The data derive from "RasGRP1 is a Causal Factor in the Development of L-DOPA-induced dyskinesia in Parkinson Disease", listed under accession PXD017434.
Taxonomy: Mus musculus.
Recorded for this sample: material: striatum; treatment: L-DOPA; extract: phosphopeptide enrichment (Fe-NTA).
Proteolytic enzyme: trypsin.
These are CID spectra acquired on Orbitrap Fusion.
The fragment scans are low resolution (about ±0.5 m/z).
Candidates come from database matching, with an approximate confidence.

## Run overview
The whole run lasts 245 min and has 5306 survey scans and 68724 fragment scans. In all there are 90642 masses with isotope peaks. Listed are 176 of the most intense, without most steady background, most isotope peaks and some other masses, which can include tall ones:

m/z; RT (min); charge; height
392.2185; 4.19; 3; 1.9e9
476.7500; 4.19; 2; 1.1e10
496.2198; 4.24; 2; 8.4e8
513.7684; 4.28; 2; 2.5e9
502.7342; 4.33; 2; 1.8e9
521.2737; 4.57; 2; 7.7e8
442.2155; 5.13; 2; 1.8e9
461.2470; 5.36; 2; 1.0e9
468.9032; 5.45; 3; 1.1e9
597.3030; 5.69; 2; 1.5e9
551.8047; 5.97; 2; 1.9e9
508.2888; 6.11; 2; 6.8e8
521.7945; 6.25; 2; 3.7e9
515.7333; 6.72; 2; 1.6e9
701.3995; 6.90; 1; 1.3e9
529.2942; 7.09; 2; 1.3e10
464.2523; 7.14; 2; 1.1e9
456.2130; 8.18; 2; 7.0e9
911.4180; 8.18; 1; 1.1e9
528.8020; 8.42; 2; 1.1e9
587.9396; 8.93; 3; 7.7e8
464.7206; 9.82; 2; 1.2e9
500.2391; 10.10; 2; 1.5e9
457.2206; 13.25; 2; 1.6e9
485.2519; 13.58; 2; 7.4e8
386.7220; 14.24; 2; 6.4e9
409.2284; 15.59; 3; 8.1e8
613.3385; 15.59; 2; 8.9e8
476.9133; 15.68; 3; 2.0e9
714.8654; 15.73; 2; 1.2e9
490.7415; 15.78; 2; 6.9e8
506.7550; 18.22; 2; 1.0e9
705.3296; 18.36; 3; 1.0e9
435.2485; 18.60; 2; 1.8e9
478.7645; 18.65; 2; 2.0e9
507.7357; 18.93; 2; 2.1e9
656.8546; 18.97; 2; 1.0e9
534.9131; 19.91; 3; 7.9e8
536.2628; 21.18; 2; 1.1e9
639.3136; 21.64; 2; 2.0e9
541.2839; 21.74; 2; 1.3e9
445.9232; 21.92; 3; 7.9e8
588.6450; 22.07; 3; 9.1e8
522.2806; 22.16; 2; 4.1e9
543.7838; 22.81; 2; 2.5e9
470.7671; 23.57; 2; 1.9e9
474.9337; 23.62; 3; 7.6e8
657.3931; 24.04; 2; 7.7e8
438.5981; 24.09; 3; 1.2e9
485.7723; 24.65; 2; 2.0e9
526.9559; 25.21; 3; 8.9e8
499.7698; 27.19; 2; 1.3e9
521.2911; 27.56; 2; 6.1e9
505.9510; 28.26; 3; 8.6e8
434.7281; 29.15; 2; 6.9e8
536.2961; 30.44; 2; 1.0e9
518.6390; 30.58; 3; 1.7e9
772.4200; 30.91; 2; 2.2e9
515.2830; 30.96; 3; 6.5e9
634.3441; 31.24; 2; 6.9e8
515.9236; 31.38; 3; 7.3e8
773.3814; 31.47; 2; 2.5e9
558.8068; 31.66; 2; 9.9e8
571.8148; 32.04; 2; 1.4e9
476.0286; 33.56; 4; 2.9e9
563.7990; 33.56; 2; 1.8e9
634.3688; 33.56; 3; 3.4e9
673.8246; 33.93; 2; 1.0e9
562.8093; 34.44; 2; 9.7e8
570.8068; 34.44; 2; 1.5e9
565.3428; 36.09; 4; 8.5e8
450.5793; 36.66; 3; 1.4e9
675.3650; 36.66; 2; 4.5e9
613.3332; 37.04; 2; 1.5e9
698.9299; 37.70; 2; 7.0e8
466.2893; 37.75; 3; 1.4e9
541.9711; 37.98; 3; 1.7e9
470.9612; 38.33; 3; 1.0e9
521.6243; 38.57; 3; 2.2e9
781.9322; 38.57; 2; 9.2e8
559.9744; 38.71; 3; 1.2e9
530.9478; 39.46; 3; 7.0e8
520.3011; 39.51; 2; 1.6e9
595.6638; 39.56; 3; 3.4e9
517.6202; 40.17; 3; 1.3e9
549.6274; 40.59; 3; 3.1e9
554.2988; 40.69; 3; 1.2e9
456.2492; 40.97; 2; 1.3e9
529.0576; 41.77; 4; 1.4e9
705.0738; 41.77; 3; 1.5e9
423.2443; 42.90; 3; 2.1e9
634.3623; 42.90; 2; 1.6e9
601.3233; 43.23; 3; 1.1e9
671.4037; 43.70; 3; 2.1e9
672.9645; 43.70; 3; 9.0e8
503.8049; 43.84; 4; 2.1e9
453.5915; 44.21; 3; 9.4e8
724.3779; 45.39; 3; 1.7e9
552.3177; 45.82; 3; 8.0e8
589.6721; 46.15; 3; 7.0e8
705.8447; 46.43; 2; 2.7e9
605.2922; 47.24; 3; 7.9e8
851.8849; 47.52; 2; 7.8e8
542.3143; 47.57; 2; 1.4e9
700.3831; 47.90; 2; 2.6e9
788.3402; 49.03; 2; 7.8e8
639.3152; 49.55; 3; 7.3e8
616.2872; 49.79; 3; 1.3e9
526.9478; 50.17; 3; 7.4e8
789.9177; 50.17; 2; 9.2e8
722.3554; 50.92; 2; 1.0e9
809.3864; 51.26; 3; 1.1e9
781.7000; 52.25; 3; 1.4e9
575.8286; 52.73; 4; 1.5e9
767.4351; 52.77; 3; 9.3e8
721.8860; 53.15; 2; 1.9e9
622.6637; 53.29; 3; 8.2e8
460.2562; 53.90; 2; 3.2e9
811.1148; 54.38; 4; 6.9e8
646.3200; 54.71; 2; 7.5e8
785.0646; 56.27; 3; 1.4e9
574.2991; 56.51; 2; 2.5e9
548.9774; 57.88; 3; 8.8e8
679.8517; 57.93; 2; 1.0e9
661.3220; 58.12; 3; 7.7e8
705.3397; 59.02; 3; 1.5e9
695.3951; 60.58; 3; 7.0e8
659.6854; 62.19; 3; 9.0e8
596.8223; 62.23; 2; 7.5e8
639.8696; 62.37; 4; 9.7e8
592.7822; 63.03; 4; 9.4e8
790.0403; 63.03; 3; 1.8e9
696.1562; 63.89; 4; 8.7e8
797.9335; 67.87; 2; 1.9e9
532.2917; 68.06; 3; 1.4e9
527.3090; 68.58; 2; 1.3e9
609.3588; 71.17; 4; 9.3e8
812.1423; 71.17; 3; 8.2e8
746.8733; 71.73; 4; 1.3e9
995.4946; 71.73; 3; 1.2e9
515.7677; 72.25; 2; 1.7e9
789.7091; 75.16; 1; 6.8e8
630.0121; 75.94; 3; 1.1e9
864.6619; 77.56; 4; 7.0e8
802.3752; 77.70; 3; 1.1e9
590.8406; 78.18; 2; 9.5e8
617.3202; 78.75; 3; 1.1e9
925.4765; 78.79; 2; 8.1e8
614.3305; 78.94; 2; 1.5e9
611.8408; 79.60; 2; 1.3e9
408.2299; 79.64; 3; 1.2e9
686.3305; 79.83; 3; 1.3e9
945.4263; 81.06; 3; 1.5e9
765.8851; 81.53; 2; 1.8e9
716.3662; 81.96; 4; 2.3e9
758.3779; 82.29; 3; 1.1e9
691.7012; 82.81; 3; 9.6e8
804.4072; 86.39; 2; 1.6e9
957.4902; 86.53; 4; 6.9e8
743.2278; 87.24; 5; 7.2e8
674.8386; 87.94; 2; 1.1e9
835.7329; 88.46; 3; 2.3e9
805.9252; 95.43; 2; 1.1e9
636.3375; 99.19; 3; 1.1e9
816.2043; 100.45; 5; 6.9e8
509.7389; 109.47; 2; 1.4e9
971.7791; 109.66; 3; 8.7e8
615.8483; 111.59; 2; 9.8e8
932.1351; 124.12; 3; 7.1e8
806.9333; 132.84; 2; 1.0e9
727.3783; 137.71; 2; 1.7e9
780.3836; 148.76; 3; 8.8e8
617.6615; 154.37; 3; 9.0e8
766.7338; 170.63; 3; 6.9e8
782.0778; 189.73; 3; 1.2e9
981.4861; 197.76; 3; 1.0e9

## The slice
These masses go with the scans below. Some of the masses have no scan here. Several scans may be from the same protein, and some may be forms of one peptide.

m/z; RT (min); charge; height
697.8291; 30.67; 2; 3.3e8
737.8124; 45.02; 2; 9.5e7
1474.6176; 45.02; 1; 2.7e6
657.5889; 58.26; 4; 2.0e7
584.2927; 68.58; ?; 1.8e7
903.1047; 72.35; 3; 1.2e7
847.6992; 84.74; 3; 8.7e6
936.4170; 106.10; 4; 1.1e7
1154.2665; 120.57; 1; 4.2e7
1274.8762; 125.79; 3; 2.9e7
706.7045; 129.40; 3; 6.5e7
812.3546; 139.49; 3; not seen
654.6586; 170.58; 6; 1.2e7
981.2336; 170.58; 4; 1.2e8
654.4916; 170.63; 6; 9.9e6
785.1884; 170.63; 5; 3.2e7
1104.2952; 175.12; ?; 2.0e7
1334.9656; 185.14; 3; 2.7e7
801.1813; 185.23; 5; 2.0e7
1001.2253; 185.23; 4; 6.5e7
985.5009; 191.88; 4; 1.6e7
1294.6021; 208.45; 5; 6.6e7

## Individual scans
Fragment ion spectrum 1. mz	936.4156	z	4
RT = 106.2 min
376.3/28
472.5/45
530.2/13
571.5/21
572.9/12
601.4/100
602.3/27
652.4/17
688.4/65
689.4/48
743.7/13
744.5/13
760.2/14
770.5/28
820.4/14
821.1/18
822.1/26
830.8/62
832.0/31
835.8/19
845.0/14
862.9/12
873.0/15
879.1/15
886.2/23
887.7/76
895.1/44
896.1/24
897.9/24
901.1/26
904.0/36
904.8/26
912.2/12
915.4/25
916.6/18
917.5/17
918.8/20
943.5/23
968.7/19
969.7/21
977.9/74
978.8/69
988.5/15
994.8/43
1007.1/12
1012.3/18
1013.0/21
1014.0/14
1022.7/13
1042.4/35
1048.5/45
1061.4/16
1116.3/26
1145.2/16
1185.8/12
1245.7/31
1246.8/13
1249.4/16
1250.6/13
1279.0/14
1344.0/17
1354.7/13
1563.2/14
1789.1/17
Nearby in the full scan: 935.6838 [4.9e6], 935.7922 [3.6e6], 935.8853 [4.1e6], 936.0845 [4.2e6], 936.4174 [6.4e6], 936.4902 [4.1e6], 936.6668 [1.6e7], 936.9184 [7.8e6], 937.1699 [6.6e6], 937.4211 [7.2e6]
Peptide call: [+229.1629]-ELVGDTGSQEGDNEQPSGS[+79.9663]ETEEDPSASPQK[+229.1629]
ID confidence: weak
Competing matches: [+229.1629]-ELVGDTGSQEGDNEQPS[+79.9663]GSETEEDPSASPQK[+229.1629] (very weak); [+229.1629]-ELVGDTGSQEGDNEQPSGSET[+79.9663]EEDPSASPQK[+229.1629] (very weak); [+229.1629]-ELVGDTGSQEGDNEQPSGSETEEDPS[+79.9663]ASPQK[+229.1629] (very weak)
The site of the modification is ambiguous.
Source protein: Small integral membrane protein 13 (Smim13, E9Q942)
Fragment annotation under the best match: y1 = 376.3, y3 = 601.4, y4 = 688.4, y7 = 943.5, y16^2 = 977.9, y17^2 = 1042.4, y21^2 = 1249.4, b3 = 571.5, b8 = 988.5, b10 = 1245.7, b15^2 = 895.1, b22^2 = 1279.0, y7^2 or b2 = 472.5, b15-H2O^2 or y14^2 = 886.2, p-H3PO4^4 = 912.2, y3 isotope = 602.3, b10 isotope = 1246.8

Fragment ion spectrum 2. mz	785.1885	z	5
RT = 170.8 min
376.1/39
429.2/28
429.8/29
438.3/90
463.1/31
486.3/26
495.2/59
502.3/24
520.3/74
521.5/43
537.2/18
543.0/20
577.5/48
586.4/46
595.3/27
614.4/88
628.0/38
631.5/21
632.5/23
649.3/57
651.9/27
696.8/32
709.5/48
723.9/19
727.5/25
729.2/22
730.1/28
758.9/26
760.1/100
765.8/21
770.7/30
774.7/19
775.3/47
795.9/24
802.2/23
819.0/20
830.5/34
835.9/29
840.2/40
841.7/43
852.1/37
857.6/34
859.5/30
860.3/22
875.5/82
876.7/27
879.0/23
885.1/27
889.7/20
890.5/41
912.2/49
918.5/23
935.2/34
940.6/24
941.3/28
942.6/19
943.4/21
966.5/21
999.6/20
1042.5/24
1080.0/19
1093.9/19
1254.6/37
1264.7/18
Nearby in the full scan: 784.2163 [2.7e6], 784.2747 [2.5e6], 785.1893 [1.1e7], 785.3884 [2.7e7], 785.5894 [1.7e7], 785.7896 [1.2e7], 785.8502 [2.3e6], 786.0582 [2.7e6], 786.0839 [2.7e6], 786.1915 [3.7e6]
Peptide call: [+229.1629]-AELAPETTET[+79.9663]PVETPETVQATDLSLNPEEGSK[+229.1629]
ID confidence: moderate
Competing matches: [+229.1629]-AELAPETTETPVET[+79.9663]PETVQATDLSLNPEEGSK[+229.1629] (very weak)
The site of the modification is ambiguous.
Source protein: Proline-rich transmembrane protein 2 (Prrt2, E9PUL5)
Fragment annotation under the best match: y1 = 376.1, y2 = 463.1, y3 = 520.3, y4 = 649.3, y6 = 875.5, y6^2 = 438.3, y7^2 = 495.2, y9^2 = 595.3, y10^2 = 651.9, y11^2 = 709.5, y12^2 = 760.1, y14^2 = 859.5, b4 = 614.4, b7 = 941.3, b8 = 1042.5, y3-H2O = 502.3, b10-H3PO4 = 1254.6, b18-H2O^2 = 1093.9, p-H3PO4^5 = 765.8

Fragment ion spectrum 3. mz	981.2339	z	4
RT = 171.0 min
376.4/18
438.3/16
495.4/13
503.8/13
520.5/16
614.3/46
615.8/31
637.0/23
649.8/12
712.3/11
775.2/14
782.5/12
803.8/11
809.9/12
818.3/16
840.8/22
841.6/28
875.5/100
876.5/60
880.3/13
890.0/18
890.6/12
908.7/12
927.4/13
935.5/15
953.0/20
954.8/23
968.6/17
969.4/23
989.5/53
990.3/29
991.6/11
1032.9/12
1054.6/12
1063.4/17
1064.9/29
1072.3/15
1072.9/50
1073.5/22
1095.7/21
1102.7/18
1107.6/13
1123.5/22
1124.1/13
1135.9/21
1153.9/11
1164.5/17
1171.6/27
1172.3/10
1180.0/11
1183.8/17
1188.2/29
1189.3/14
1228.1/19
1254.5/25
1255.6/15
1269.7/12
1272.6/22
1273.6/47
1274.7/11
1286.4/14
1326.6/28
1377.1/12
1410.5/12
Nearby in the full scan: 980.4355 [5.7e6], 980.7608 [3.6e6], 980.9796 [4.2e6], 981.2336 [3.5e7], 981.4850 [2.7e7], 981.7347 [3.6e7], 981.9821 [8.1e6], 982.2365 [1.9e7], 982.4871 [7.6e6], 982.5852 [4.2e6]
Peptide call: [+229.1629]-AELAPETTETPVET[+79.9663]PETVQATDLSLNPEEGSK[+229.1629]
ID confidence: moderate
Competing matches: [+229.1629]-AELAPETTETPVETPET[+79.9663]VQATDLSLNPEEGSK[+229.1629] (very weak); [+229.1629]-AELAPETTET[+79.9663]PVETPETVQATDLSLNPEEGSK[+229.1629] (very weak)
The site of the modification is ambiguous.
Source protein: Proline-rich transmembrane protein 2 (Prrt2, E9PUL5), if the peptide is right
Fragment annotation under the best match: y1 = 376.4, y3 = 520.5, y6 = 875.5, y6^2 = 438.3, y7 = 989.5, y7^2 = 495.4, y8 = 1102.7, y18^2 = 1072.9, b4 = 614.3, b9 = 1171.6, b10 = 1272.6, y20^2 or y21-H3PO4^2 = 1228.1, y6 isotope = 876.5, y7 isotope = 990.3

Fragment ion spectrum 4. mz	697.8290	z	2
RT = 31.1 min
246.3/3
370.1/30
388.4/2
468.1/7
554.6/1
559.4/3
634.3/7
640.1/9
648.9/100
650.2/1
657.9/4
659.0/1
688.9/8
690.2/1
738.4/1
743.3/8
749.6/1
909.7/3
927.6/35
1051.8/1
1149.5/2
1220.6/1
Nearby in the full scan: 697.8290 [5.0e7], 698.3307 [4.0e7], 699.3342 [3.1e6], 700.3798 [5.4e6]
Peptide call: [+229.1629]-AS[+79.9663]PSPSPSEAR
ID confidence: very strong
Source protein: Proline-rich transmembrane protein 2 (Prrt2, E9PUL5)
Fragment annotation: y2 = 246.3, y5 = 559.4, y7 = 743.3, y9 = 927.6, b2 = 468.1, b9 = 1149.5, b10 = 1220.6, y9-H2O = 909.7, b2-H3PO4 = 370.1, b4-H3PO4 = 554.6, b4-H2O = 634.3, b6-H3PO4 = 738.4, b9-H3PO4 = 1051.8, p-H3PO4^2 = 648.9, p-H2O^2 = 688.9

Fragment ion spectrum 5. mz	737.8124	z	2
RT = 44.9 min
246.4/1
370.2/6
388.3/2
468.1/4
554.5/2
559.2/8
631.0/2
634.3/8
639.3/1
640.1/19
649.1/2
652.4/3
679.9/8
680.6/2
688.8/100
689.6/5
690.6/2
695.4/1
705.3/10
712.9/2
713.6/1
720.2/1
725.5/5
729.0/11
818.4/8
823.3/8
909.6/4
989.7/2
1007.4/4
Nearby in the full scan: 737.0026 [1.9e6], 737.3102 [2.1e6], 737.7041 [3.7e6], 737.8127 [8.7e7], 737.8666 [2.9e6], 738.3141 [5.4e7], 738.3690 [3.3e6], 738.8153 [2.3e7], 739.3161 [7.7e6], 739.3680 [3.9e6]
Against scan 4, this peptide measures about 79.97 Da heavier. The peaks in common include that scan's b2 and y5. Shifted by that mass: that scan's y7 to 823.3, y9 to 1007.4.
Peptide call: [+229.1629]-AS[+79.9663]PSPS[+79.9663]PSEAR
ID confidence: strong
Source protein: Proline-rich transmembrane protein 2 (Prrt2, E9PUL5)
Fragment annotation: y5 = 559.2, y7 = 823.3, y9 = 1007.4, b2 = 468.1, b4 = 652.4, y7-H3PO4 = 725.5, y9-H3PO4 = 909.6, b2-H3PO4 = 370.2, b4-H3PO4 = 554.5, b4-H2O = 634.3, b6-H3PO4 = 818.4, p-H3PO4^2 = 688.8, p-H2O^2 = 729.0

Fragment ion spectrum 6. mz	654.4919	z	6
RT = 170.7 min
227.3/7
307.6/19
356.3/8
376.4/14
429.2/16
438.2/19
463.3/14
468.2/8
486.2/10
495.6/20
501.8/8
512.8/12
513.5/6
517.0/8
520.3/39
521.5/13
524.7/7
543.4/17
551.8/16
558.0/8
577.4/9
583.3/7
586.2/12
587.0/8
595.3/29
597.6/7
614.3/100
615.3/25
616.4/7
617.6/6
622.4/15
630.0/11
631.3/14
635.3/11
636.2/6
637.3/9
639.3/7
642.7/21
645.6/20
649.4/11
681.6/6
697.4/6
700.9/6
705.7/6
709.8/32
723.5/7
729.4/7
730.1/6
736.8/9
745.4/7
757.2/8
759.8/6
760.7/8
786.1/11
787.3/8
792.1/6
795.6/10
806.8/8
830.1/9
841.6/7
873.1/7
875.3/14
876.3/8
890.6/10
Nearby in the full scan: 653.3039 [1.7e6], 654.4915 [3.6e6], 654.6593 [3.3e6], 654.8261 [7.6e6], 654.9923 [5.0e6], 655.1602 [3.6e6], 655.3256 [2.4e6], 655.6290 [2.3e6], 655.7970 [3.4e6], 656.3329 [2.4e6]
Peptide call: [+229.1629]-AELAPETTETPVET[+79.9663]PETVQATDLSLNPEEGSK[+229.1629]
ID confidence: very weak
Competing matches: [+229.1629]-AELAPETTET[+79.9663]PVETPETVQATDLSLNPEEGSK[+229.1629] (very weak); [+229.1629]-AELAPET[+79.9663]TETPVETPETVQATDLSLNPEEGSK[+229.1629] (very weak); [+229.1629]-AELAPETTETPVETPETVQATDLS[+79.9663]LNPEEGSK[+229.1629] (very weak)
The site of the modification is ambiguous.
Source protein: Proline-rich transmembrane protein 2 (Prrt2, E9PUL5), if the peptide is right
Fragment annotation under the best match: y1 = 376.4, y2 = 463.3, y3 = 520.3, y4 = 649.4, y6 = 875.3, y6^2 = 438.2, y8^2 = 551.8, y9^2 = 595.3, y11^2 = 709.8, y13^2 = 795.6, b3 = 543.4, b4 = 614.3, y4-H2O = 631.3, y3 isotope = 521.5, b4 isotope = 615.3, y6 isotope = 876.3

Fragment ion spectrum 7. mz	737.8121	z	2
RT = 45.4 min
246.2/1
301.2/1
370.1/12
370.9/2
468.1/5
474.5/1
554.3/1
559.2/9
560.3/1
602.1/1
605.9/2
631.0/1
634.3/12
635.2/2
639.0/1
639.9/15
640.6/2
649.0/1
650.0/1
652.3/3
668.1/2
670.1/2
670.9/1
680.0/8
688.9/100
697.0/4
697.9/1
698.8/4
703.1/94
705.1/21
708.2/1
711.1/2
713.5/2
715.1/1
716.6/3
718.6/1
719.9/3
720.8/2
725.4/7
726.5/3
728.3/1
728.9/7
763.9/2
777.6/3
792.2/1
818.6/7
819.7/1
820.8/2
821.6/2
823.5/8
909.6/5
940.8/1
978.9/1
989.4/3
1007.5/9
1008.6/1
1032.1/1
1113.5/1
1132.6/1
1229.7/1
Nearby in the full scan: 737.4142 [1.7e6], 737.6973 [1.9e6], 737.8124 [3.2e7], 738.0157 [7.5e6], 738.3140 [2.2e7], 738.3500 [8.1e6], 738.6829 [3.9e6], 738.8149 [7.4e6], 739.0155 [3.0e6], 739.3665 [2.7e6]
Same precursor as scan 5. The peaks in common include that scan's b2, b4, y5, y7 and y9.
Peptide call: [+229.1629]-AS[+79.9663]PSPS[+79.9663]PSEAR
ID confidence: very strong
Source protein: Proline-rich transmembrane protein 2 (Prrt2, E9PUL5)
Fragment annotation: y5 = 559.2, y7 = 823.5, y9 = 1007.5, b2 = 468.1, b4 = 652.3, y7-H3PO4 = 725.4, y9-H3PO4 = 909.6, y9-H2O = 989.4, b2-H3PO4 = 370.1, b4-H3PO4 = 554.3, b4-H2O = 634.3, b6-H3PO4 = 818.6, p-H3PO4^2 = 688.9, p-H2O^2 = 728.9, y5 isotope = 560.3, b4-H2O isotope = 635.2, b6-H3PO4 isotope = 819.7, y9 isotope = 1008.6

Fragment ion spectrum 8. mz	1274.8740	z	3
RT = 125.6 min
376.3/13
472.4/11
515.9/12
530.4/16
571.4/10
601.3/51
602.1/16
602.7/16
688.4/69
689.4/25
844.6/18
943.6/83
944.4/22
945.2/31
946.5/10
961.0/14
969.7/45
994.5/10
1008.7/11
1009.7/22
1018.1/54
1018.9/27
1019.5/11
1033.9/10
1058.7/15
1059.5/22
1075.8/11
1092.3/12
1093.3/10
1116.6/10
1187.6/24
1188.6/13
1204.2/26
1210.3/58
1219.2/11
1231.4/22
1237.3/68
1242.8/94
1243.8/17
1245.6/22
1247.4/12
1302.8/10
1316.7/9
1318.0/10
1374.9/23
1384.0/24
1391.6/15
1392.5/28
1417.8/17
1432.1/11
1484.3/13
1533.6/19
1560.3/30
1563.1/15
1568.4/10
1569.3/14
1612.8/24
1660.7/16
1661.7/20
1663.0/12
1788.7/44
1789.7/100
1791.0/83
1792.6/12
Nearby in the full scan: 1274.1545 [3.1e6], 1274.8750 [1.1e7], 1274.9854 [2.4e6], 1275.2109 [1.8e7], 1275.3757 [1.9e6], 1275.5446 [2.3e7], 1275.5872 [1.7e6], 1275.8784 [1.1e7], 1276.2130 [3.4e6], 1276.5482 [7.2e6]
Peptide call: [+229.1629]-ELVGDTGSQEGDNEQPS[+79.9663]GS[+79.9663]ETEEDPSASPQK[+229.1629]
ID confidence: weak
Competing matches: [+229.1629]-ELVGDTGSQEGDNEQPSGS[+79.9663]ET[+79.9663]EEDPSASPQK[+229.1629] (very weak); [+229.1629]-ELVGDTGSQEGDNEQPS[+79.9663]GSET[+79.9663]EEDPSASPQK[+229.1629] (very weak)
The site of the modification is ambiguous.
Source protein: Small integral membrane protein 13 (Smim13, E9Q942)
Fragment annotation under the best match: y1 = 376.3, y3 = 601.3, y4 = 688.4, y7 = 943.6, y8 = 1058.7, y9 = 1187.6, y10 = 1316.7, y15^2 = 969.7, y16^2 = 1018.1, b3 = 571.4, b9 = 1116.6, b10 = 1245.6, b14 = 1660.7, b15 = 1788.7, b27^2 = 1568.4, b24-H3PO4^2 = 1391.6, b28-H3PO4^2 = 1563.1, b2 or y7^2 = 472.4, y11 or b12 = 1417.8, y3 isotope = 602.1, y4 isotope = 689.4, y7 isotope = 944.4, y9 isotope = 1188.6, b14 isotope = 1661.7

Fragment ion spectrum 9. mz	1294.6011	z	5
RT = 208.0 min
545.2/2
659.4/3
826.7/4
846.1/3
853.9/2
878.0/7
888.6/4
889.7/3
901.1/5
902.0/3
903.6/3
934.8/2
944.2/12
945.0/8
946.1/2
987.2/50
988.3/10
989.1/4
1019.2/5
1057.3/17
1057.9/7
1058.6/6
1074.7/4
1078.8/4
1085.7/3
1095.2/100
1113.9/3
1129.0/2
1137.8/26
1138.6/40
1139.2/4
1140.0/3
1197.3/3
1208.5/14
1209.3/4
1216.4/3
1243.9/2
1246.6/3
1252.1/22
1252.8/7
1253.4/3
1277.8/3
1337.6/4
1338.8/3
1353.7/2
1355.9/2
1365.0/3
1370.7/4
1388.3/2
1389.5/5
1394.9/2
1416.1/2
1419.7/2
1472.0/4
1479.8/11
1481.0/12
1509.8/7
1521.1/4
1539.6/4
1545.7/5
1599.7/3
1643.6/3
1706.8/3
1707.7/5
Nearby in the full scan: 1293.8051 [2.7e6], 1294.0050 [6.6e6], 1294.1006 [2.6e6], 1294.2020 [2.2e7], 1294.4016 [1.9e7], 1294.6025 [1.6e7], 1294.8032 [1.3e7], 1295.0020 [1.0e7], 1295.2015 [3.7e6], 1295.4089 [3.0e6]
Peptide call: unidentified

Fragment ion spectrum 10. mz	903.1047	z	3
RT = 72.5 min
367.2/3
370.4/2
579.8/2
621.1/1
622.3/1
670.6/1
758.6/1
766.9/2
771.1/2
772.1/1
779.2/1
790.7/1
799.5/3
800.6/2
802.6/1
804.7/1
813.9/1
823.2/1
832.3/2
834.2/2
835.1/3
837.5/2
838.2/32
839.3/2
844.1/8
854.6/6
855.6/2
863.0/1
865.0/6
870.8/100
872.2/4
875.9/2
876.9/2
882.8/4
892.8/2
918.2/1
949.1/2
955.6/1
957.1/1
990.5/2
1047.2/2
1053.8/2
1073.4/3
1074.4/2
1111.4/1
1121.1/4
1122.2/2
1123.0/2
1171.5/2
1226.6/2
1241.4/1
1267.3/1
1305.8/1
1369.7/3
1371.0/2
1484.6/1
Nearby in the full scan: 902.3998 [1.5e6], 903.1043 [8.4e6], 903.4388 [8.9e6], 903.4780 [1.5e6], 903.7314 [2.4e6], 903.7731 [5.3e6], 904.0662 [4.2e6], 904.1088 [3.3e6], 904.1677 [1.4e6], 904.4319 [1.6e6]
Peptide call: [+229.1629]-HPS[+79.9663]S[+79.9663]QLAGPGVEGGEGTQK[+229.1629]PR
ID confidence: moderate
Competing matches: [+229.1629]-HPS[+79.9663]SQLAGPGVEGGEGT[+79.9663]QK[+229.1629]PR (very weak); [+229.1629]-HPSS[+79.9663]QLAGPGVEGGEGT[+79.9663]QK[+229.1629]PR (very weak)
The site of the modification is ambiguous.
Source protein: Proline-rich transmembrane protein 2 (Prrt2, E9PUL5)
Fragment annotation under the best match: y9^2 = 579.8, y13^2 = 771.1, y14^2 = 799.5, y15^2 = 835.1, y19^2 = 1123.0, y20^2 = 1171.5, b1 = 367.2, b14^2 = 832.3, y11-NH3 = 1369.7, y19-H3PO4^2 = 1073.4, p-H3PO4^3 = 870.8

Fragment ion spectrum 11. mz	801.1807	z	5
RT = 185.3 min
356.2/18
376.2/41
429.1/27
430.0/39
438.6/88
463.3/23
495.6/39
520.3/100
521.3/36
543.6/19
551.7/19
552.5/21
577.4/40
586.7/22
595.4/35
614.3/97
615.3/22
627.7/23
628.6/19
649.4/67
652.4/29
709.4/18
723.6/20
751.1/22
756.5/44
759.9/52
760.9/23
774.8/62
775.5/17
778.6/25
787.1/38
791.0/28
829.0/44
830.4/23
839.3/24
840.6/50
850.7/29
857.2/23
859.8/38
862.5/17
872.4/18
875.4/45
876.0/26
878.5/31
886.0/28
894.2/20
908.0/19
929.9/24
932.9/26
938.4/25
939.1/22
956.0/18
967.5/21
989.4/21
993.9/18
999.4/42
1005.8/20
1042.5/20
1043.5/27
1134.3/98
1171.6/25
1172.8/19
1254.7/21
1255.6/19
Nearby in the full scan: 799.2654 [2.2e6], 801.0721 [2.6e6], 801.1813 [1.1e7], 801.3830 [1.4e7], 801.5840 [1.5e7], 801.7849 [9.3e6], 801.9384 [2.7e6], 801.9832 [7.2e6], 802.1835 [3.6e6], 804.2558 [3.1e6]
Peptide call: [+229.1629]-AELAPETTET[+79.9663]PVET[+79.9663]PETVQATDLSLNPEEGSK[+229.1629]
ID confidence: weak
Competing matches: [+229.1629]-AELAPETTET[+79.9663]PVETPET[+79.9663]VQATDLSLNPEEGSK[+229.1629] (very weak); [+229.1629]-AELAPETT[+79.9663]ETPVET[+79.9663]PETVQATDLSLNPEEGSK[+229.1629] (very weak); [+229.1629]-AELAPETTET[+79.9663]PVETPETVQAT[+79.9663]DLSLNPEEGSK[+229.1629] (very weak)
The site of the modification is ambiguous.
Source protein: Proline-rich transmembrane protein 2 (Prrt2, E9PUL5), if the peptide is right
Fragment annotation under the best match: y1 = 376.2, y2 = 463.3, y3 = 520.3, y4 = 649.4, y5 = 778.6, y6 = 875.4, y7 = 989.4, y8^2 = 551.7, y9^2 = 595.4, y11^2 = 709.4, y12^2 = 759.9, b4 = 614.3, b6 = 840.6, b8 = 1042.5, b9 = 1171.6, b10-H3PO4 = 1254.7, b16-H3PO4^2 = 993.9, y3 isotope = 521.3, b4 isotope = 615.3, b9 isotope = 1172.8, b10-H3PO4 isotope = 1255.6

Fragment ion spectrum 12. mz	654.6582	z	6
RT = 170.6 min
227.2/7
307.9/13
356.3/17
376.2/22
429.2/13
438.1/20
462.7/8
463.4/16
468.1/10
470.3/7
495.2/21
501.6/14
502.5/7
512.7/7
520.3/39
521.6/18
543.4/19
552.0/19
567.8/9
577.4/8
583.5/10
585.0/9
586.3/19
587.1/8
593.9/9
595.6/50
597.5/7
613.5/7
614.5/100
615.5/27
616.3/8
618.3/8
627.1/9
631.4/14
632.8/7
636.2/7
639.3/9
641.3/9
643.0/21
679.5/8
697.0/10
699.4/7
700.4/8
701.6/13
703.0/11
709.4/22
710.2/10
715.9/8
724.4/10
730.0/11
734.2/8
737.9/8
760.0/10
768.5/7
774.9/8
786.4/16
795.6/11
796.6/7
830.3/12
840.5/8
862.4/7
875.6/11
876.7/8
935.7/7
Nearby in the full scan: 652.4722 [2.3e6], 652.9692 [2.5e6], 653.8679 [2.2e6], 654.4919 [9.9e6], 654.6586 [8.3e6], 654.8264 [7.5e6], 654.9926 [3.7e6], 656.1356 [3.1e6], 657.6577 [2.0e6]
Peptide call: [+229.1629]-AELAPETTET[+79.9663]PVETPETVQATDLSLNPEEGSK[+229.1629] via the M+1 peak
ID confidence: very weak
Competing matches: [+229.1629]-AELAPETTETPVET[+79.9663]PETVQATDLSLNPEEGSK[+229.1629] via the M+1 peak (very weak); [+229.1629]-AELAPET[+79.9663]TETPVETPETVQATDLSLNPEEGSK[+229.1629] via the M+1 peak (very weak); [+229.1629]-AELAPETTETPVETPETVQATDLS[+79.9663]LNPEEGSK[+229.1629] via the M+1 peak (very weak)
The site of the modification is ambiguous.
Source protein: Proline-rich transmembrane protein 2 (Prrt2, E9PUL5), if the peptide is right
Fragment annotation under the best match: y1 = 376.2, y2 = 463.4, y3 = 520.3, y6 = 875.6, y8^2 = 552.0, y9^2 = 595.6, y12^2 = 760.0, y13^2 = 795.6, b3 = 543.4, b4 = 614.5, b6 = 840.5, y4-H2O = 631.4, b4 isotope = 615.5, y6 isotope = 876.7

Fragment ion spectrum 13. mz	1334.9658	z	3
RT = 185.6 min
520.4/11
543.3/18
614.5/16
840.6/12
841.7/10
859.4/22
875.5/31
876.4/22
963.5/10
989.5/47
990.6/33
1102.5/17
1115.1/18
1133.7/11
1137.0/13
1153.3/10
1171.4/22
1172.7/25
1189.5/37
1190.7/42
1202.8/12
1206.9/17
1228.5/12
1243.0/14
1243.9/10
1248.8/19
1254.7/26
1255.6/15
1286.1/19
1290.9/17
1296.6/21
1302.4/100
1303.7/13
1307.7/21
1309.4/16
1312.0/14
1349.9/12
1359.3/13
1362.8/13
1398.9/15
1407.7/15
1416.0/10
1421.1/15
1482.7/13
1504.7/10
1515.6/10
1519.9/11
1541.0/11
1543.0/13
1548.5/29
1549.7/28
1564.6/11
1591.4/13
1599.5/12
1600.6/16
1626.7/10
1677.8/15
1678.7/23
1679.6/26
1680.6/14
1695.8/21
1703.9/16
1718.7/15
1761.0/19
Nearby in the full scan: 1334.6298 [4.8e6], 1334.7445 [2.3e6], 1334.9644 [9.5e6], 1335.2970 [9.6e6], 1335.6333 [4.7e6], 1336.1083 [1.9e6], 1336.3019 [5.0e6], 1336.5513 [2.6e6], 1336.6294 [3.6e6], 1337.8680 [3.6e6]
Peptide call: [+229.1629]-AELAPETTET[+79.9663]PVET[+79.9663]PETVQATDLSLNPEEGSK[+229.1629] via the M+1 peak
ID confidence: weak
Competing matches: [+229.1629]-AELAPETTET[+79.9663]PVETPET[+79.9663]VQATDLSLNPEEGSK[+229.1629] via the M+1 peak (very weak); [+229.1629]-AELAPETTETPVET[+79.9663]PET[+79.9663]VQATDLSLNPEEGSK[+229.1629] via the M+1 peak (very weak); [+229.1629]-AELAPETT[+79.9663]ETPVET[+79.9663]PETVQATDLSLNPEEGSK[+229.1629] via the M+1 peak (very weak)
The site of the modification is ambiguous.
Source protein: Proline-rich transmembrane protein 2 (Prrt2, E9PUL5), if the peptide is right
Fragment annotation under the best match: y3 = 520.4, y6 = 875.5, y7 = 989.5, y8 = 1102.5, y9 = 1189.5, y14^2 = 859.4, y23^2 = 1416.0, b3 = 543.3, b12 = 1548.5, b13 = 1677.8, b19^2 = 1206.9, b20^2 = 1243.0, b26^2 = 1564.6, b9 or y9-H2O = 1171.4, y6 isotope = 876.4, y7 isotope = 990.6, b12 isotope = 1549.7

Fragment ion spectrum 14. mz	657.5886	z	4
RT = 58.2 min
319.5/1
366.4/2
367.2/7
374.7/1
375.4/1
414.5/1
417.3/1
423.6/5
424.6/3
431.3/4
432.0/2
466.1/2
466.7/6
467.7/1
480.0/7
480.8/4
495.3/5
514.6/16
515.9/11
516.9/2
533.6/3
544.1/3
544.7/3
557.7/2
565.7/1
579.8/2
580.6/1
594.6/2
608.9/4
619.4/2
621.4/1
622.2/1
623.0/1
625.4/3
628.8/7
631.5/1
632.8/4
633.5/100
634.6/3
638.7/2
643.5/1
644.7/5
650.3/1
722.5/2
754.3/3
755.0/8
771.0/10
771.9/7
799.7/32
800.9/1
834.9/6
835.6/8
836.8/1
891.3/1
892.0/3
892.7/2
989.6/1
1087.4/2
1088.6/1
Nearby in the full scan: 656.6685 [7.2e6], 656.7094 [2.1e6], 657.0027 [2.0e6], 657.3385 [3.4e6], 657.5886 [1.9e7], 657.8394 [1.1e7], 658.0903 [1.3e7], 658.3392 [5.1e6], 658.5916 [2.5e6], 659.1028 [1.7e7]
Peptide call: [+229.1629]-HPS[+79.9663]SQLAGPGVEGGEGTQK[+229.1629]PR
ID confidence: moderate
Competing matches: [+229.1629]-HPSS[+79.9663]QLAGPGVEGGEGTQK[+229.1629]PR (very weak)
The site of the modification is ambiguous.
Source protein: Proline-rich transmembrane protein 2 (Prrt2, E9PUL5)
Fragment annotation under the best match: y9^2 = 579.8, y10^2 = 644.7, y13^2 = 771.0, y13^3 = 514.6, y14^2 = 799.7, y15^2 = 834.9, b1 = 367.2, b5^2 = 423.6, b7^2 = 515.9, b6-H3PO4^2 = 431.3, b7-H3PO4^2 = 466.7, b8-H3PO4^2 = 495.3, b13-H2O^2 = 755.0, p-H3PO4^4 = 633.5

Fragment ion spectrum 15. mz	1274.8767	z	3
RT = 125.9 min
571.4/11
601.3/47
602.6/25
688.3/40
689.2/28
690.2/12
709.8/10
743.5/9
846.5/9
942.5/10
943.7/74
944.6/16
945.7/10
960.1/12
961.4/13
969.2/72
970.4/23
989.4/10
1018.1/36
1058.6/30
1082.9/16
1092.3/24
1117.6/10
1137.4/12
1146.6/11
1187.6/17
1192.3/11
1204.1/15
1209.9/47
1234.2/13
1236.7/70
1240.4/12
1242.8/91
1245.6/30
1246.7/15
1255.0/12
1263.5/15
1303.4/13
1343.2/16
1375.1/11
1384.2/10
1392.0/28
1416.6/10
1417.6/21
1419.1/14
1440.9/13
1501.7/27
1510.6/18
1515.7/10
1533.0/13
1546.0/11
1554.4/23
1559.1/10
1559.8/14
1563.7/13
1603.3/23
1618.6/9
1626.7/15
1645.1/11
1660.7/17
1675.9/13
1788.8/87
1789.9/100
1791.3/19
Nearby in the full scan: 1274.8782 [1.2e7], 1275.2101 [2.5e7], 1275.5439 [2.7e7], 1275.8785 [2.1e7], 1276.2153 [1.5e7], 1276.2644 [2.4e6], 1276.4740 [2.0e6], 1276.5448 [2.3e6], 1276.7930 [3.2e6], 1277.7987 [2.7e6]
Peptide call: [+229.1629]-ELVGDTGSQEGDNEQPSGS[+79.9663]ET[+79.9663]EEDPSASPQK[+229.1629]
ID confidence: very weak
Competing matches: [+229.1629]-ELVGDTGSQEGDNEQPS[+79.9663]GSET[+79.9663]EEDPSASPQK[+229.1629] (very weak); [+229.1629]-ELVGDTGSQEGDNEQPS[+79.9663]GS[+79.9663]ETEEDPSASPQK[+229.1629] (very weak)
The site of the modification is ambiguous.
Source protein: Small integral membrane protein 13 (Smim13, E9Q942)
Fragment annotation under the best match: y3 = 601.3, y4 = 688.3, y6 = 846.5, y8 = 1058.6, y9 = 1187.6, y12 = 1626.7, y16^2 = 1018.1, y18^2 = 1146.6, b3 = 571.4, b5 = 743.5, b10 = 1245.6, b12 = 1417.6, b14 = 1660.7, b15 = 1788.8, y18-H2O^2 = 1137.4, b24-H3PO4^2 = 1392.0, b27-H2O^2 = 1559.1, b16^2 or y7 = 943.7, y15^2 or y16-H3PO4^2 = 969.2, b10 isotope = 1246.7, b15 isotope = 1789.9

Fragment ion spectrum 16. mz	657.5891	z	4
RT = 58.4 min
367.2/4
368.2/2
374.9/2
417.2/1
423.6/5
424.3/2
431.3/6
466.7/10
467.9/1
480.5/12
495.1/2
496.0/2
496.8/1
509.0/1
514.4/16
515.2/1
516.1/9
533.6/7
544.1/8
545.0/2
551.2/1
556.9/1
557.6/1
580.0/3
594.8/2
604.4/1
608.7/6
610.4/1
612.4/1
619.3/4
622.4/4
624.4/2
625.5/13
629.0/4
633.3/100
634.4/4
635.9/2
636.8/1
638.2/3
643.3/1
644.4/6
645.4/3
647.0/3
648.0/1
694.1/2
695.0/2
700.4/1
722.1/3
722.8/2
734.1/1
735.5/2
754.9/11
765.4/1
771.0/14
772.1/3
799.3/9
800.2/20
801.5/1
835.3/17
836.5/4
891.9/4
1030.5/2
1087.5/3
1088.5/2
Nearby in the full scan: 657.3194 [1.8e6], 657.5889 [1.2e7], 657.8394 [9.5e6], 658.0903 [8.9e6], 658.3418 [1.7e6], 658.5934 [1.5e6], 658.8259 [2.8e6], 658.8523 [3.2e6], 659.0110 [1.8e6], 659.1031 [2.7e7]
Peptide call: [+229.1629]-HPS[+79.9663]SQLAGPGVEGGEGTQK[+229.1629]PR
ID confidence: weak
Competing matches: [+229.1629]-HPSS[+79.9663]QLAGPGVEGGEGTQK[+229.1629]PR (weak)
The site of the modification is ambiguous.
Source protein: Proline-rich transmembrane protein 2 (Prrt2, E9PUL5)
Fragment annotation under the best match: y9^2 = 580.0, y10^2 = 644.4, y13^2 = 771.0, y13^3 = 514.4, y14^2 = 799.3, y15^2 = 835.3, b1 = 367.2, b5^2 = 423.6, b6^2 = 480.5, b7 = 1030.5, b7^2 = 516.1, b8 = 1087.5, b5-H3PO4^2 = 374.9, b6-H3PO4^2 = 431.3, b7-H3PO4^2 = 466.7, b9-H3PO4^2 or b8^2 = 544.1, b13-H2O^2 or y20^3 = 754.9, p-H3PO4^4 = 633.3, b8 isotope = 1088.5

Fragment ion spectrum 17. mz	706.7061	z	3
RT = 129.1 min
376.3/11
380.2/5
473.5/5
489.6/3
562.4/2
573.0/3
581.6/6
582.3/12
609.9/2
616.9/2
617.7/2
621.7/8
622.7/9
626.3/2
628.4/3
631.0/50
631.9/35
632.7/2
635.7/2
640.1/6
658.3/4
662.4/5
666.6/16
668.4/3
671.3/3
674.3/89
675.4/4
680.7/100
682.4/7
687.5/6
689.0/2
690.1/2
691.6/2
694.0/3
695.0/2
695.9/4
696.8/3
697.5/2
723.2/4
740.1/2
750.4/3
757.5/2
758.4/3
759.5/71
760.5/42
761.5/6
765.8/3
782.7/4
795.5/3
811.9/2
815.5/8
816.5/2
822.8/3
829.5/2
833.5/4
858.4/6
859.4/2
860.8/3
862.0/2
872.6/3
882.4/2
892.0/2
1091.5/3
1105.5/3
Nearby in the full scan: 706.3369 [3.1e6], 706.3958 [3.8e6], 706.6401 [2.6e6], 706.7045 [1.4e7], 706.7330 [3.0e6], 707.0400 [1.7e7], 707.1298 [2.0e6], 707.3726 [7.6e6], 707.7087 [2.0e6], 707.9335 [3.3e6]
Peptide call: [+229.1629]-NGK[+229.1629]TGLFPGS[+79.9663]FVENI
ID confidence: moderate
Competing matches: [+229.1629]-NGK[+229.1629]T[+79.9663]GLFPGSFVENI (very weak)
The site of the modification is ambiguous.
Source protein: E3 ubiquitin-protein ligase SH3RF1 (Sh3rf1, Q69ZI1)
Fragment annotation under the best match: b3 = 758.4, p-H3PO4^3 = 674.3

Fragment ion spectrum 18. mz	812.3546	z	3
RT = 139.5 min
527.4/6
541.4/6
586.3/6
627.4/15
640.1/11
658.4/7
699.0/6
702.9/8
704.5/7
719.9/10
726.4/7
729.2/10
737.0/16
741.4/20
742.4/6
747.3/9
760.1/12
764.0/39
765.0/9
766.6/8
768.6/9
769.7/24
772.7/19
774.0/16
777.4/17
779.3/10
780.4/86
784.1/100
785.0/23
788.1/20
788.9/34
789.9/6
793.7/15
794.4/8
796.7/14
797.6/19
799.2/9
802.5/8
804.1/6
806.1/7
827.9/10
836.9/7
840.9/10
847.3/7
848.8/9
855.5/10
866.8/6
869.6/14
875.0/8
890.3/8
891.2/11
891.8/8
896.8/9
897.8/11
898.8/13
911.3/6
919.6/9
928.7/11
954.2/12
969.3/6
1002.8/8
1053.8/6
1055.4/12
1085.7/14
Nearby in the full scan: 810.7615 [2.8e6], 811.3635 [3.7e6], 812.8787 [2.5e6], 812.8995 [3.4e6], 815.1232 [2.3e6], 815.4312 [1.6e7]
Peptide call: unknown

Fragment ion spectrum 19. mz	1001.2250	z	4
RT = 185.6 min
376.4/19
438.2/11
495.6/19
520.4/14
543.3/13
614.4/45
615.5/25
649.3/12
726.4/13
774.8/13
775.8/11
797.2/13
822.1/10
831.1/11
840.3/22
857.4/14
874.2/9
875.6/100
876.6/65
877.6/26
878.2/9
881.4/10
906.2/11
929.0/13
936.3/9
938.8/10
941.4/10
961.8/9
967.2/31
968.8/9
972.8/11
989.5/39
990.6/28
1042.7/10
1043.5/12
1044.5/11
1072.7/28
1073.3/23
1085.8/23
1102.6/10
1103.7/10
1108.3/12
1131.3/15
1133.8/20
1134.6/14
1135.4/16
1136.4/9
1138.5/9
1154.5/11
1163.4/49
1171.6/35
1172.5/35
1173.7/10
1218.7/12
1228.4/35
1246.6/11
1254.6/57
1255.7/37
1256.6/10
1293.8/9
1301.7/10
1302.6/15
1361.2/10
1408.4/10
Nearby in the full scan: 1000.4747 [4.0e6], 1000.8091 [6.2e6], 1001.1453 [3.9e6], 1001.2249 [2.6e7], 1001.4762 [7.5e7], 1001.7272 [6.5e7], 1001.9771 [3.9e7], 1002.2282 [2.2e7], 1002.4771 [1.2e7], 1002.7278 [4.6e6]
Peptide call: [+229.1629]-AELAPETTET[+79.9663]PVET[+79.9663]PETVQATDLSLNPEEGSK[+229.1629]
ID confidence: moderate
Competing matches: [+229.1629]-AELAPETTET[+79.9663]PVETPET[+79.9663]VQATDLSLNPEEGSK[+229.1629] (very weak); [+229.1629]-AELAPETT[+79.9663]ETPVET[+79.9663]PETVQATDLSLNPEEGSK[+229.1629] (very weak)
The site of the modification is ambiguous.
Source protein: Proline-rich transmembrane protein 2 (Prrt2, E9PUL5)
Fragment annotation under the best match: y1 = 376.4, y3 = 520.4, y4 = 649.3, y6 = 875.6, y6^2 = 438.2, y7 = 989.5, y8 = 1102.6, y10 = 1302.6, y18^2 = 1072.7, y19^2 = 1163.4, b3 = 543.3, b4 = 614.4, b6 = 840.3, b7 = 941.4, b8 = 1042.7, b9 = 1171.6, y6-H2O = 857.4, b10-H3PO4 = 1254.6, b22-H3PO4^2 = 1301.7, y6 isotope = 876.6, y7 isotope = 990.6, b10-H3PO4 isotope = 1255.7

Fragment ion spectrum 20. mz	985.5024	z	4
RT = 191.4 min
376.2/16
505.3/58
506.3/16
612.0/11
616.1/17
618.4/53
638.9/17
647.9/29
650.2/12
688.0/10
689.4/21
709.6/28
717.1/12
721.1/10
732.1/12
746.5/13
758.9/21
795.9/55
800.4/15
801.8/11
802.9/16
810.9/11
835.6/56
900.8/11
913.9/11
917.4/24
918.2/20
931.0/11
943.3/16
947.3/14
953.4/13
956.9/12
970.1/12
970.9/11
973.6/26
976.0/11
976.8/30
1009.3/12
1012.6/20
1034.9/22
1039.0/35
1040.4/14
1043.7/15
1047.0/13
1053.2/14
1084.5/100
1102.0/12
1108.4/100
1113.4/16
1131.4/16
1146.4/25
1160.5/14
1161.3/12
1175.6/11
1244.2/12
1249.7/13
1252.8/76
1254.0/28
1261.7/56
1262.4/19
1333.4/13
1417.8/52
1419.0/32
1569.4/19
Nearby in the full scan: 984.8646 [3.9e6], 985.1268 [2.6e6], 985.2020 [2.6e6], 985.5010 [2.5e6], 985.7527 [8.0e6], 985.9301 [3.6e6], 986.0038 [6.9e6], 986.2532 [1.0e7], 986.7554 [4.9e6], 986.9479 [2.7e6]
Peptide call: [+229.1629]-K[+229.1629]LES[+79.9663]PPPSTNPFLEDETTPEMEELALEK[+229.1629]
ID confidence: moderate
Competing matches: [+229.1629]-K[+229.1629]LESPPPS[+79.9663]TNPFLEDETTPEMEELALEK[+229.1629] (very weak)
The site of the modification is ambiguous.
Source protein: Vacuolar protein sorting-associated protein 53 homolog (Vps53, Q8CCB4)
Fragment annotation under the best match: y1 = 376.2, y2 = 505.3, y3 = 618.4, y4 = 689.4, y10 = 1417.8, y10^2 = 709.6, y18^2 = 1175.6, b8^2 = 688.0, b10^2 = 795.9, b12^2 = 917.4, b14^2 = 1039.0, b16^2 = 1160.5, b18^2 = 1261.7, b23^2 = 1569.4, b8-H3PO4^2 = 638.9, b10-H3PO4^2 = 746.5, b15-H3PO4^2 = 1047.0, b18-H2O^2 = 1252.8, y2 isotope = 506.3

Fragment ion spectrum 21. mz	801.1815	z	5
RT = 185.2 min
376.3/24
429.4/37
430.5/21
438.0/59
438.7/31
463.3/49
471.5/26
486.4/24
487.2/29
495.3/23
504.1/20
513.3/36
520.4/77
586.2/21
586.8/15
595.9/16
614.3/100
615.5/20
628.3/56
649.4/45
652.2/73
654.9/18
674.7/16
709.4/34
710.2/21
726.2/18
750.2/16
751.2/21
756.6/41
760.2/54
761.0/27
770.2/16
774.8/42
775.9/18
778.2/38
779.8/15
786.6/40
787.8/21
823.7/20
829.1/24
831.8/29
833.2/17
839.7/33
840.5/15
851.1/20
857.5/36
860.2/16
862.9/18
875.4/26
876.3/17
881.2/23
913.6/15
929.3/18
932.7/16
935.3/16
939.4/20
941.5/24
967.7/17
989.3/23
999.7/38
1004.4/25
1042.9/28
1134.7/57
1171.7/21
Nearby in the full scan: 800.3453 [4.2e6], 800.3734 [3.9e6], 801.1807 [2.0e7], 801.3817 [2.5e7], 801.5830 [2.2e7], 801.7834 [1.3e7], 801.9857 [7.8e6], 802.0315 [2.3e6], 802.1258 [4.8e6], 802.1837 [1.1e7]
Peptide call: [+229.1629]-AELAPETTET[+79.9663]PVET[+79.9663]PETVQATDLSLNPEEGSK[+229.1629]
ID confidence: very weak
Competing matches: [+229.1629]-AELAPETTET[+79.9663]PVETPETVQATDLS[+79.9663]LNPEEGSK[+229.1629] (very weak); [+229.1629]-AELAPETTET[+79.9663]PVETPETVQAT[+79.9663]DLSLNPEEGSK[+229.1629] (very weak); [+229.1629]-AELAPETTETPVET[+79.9663]PETVQATDLS[+79.9663]LNPEEGSK[+229.1629] (very weak)
The site of the modification is ambiguous.
Source protein: Proline-rich transmembrane protein 2 (Prrt2, E9PUL5), if the peptide is right
Fragment annotation under the best match: y1 = 376.3, y2 = 463.3, y3 = 520.4, y4 = 649.4, y5 = 778.2, y6 = 875.4, y7^2 = 495.3, y11^2 = 709.4, y12^2 = 760.2, b4 = 614.3, b7 = 941.5, b9 or y9-H2O = 1171.7, b4 isotope = 615.5, y6 isotope = 876.3

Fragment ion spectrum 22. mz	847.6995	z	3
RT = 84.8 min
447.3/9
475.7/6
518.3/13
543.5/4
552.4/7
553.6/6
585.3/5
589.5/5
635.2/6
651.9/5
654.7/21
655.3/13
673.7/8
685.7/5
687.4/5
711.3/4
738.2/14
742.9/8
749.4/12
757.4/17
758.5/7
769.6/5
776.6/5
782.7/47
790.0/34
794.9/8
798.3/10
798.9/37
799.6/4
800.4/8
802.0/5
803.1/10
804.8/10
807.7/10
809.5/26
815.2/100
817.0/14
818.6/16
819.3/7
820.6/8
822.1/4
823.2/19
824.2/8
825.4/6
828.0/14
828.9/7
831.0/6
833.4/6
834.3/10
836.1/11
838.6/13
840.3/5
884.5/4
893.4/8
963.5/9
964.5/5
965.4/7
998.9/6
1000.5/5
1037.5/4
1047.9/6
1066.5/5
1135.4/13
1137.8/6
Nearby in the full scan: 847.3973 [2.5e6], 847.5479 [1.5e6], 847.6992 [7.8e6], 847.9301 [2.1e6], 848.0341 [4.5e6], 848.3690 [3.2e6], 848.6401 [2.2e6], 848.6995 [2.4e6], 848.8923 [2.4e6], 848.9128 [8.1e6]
Peptide call: [+229.1629]-AS[+79.9663]VASDPES[+79.9663]PPGGNEPAAASGQR
ID confidence: weak
Competing matches: [+229.1629]-ASVAS[+79.9663]DPES[+79.9663]PPGGNEPAAASGQR (weak)
The site of the modification is ambiguous.
Source protein: mRNA cap guanine-N(7) methyltransferase (Rnmt, Q9D0L8)
Fragment annotation under the best match: y4 = 447.3, y5 = 518.3, y6 = 589.5, y8 = 757.4, y10 = 1000.5, y14^2 = 655.3, y15^2 = 738.2, y16^2 = 803.1, y21^2 = 1037.5, b8 = 1066.5, b12^2 = 742.9, b18-H3PO4^2 = 963.5, b22-H3PO4^2 or b9-H3PO4 = 1135.4, p-H3PO4^3 = 815.2, y8 isotope = 758.5

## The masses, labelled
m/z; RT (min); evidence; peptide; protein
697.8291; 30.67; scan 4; [+229.1629]-AS[+79.9663]PSPSPSEAR; Prrt2
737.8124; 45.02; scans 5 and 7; [+229.1629]-AS[+79.9663]PSPS[+79.9663]PSEAR; Prrt2
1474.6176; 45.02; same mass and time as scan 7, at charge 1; [+229.1629]-AS[+79.9663]PSPS[+79.9663]PSEAR; Prrt2
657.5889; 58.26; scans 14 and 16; [+229.1629]-HPS[+79.9663]SQLAGPGVEGGEGTQK[+229.1629]PR (site uncertain); Prrt2
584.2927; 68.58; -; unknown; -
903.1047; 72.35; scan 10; [+229.1629]-HPS[+79.9663]S[+79.9663]QLAGPGVEGGEGTQK[+229.1629]PR (site uncertain); Prrt2
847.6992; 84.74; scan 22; [+229.1629]-AS[+79.9663]VASDPES[+79.9663]PPGGNEPAAASGQR (site uncertain); Rnmt
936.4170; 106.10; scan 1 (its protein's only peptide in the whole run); [+229.1629]-ELVGDTGSQEGDNEQPSGS[+79.9663]ETEEDPSASPQK[+229.1629] (site uncertain); Smim13 (rests on one peptide)
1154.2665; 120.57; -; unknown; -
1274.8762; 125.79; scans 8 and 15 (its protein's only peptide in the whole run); [+229.1629]-ELVGDTGSQEGDNEQPS[+79.9663]GS[+79.9663]ETEEDPSASPQK[+229.1629] (site uncertain); Smim13 (rests on one peptide)
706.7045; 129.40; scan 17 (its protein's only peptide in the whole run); [+229.1629]-NGK[+229.1629]TGLFPGS[+79.9663]FVENI (site uncertain); Sh3rf1 (rests on one peptide)
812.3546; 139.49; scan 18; unknown; -
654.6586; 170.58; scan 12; [+229.1629]-AELAPETTET[+79.9663]PVETPETVQATDLSLNPEEGSK[+229.1629] via the M+1 peak (only a guess); Prrt2, if the peptide is right
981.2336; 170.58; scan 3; [+229.1629]-AELAPETTETPVET[+79.9663]PETVQATDLSLNPEEGSK[+229.1629] (uncertain); Prrt2, if the peptide is right
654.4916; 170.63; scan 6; [+229.1629]-AELAPETTETPVET[+79.9663]PETVQATDLSLNPEEGSK[+229.1629] (only a guess); Prrt2, if the peptide is right
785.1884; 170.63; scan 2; [+229.1629]-AELAPETTET[+79.9663]PVETPETVQATDLSLNPEEGSK[+229.1629] (site uncertain); Prrt2
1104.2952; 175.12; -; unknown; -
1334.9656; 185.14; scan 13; [+229.1629]-AELAPETTET[+79.9663]PVET[+79.9663]PETVQATDLSLNPEEGSK[+229.1629] via the M+1 peak (uncertain); Prrt2, if the peptide is right
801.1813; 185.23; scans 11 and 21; [+229.1629]-AELAPETTET[+79.9663]PVET[+79.9663]PETVQATDLSLNPEEGSK[+229.1629] (uncertain); Prrt2, if the peptide is right
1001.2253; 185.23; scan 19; [+229.1629]-AELAPETTET[+79.9663]PVET[+79.9663]PETVQATDLSLNPEEGSK[+229.1629] (site uncertain); Prrt2
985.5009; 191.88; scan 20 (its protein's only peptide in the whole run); [+229.1629]-K[+229.1629]LES[+79.9663]PPPSTNPFLEDETTPEMEELALEK[+229.1629] (site uncertain); Vps53 (rests on one peptide)
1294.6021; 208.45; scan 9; unknown; -

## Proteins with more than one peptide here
- Scans 2, 4, 5, 7, 10, 14, 16 and 19: 3 peptides of Proline-rich transmembrane protein 2 (Prrt2, E9PUL5). These scans cover residues 65-107 and 252-272 of its 346 residues. Scans 3, 6, 11, 12, 13 and 21 may belong here too.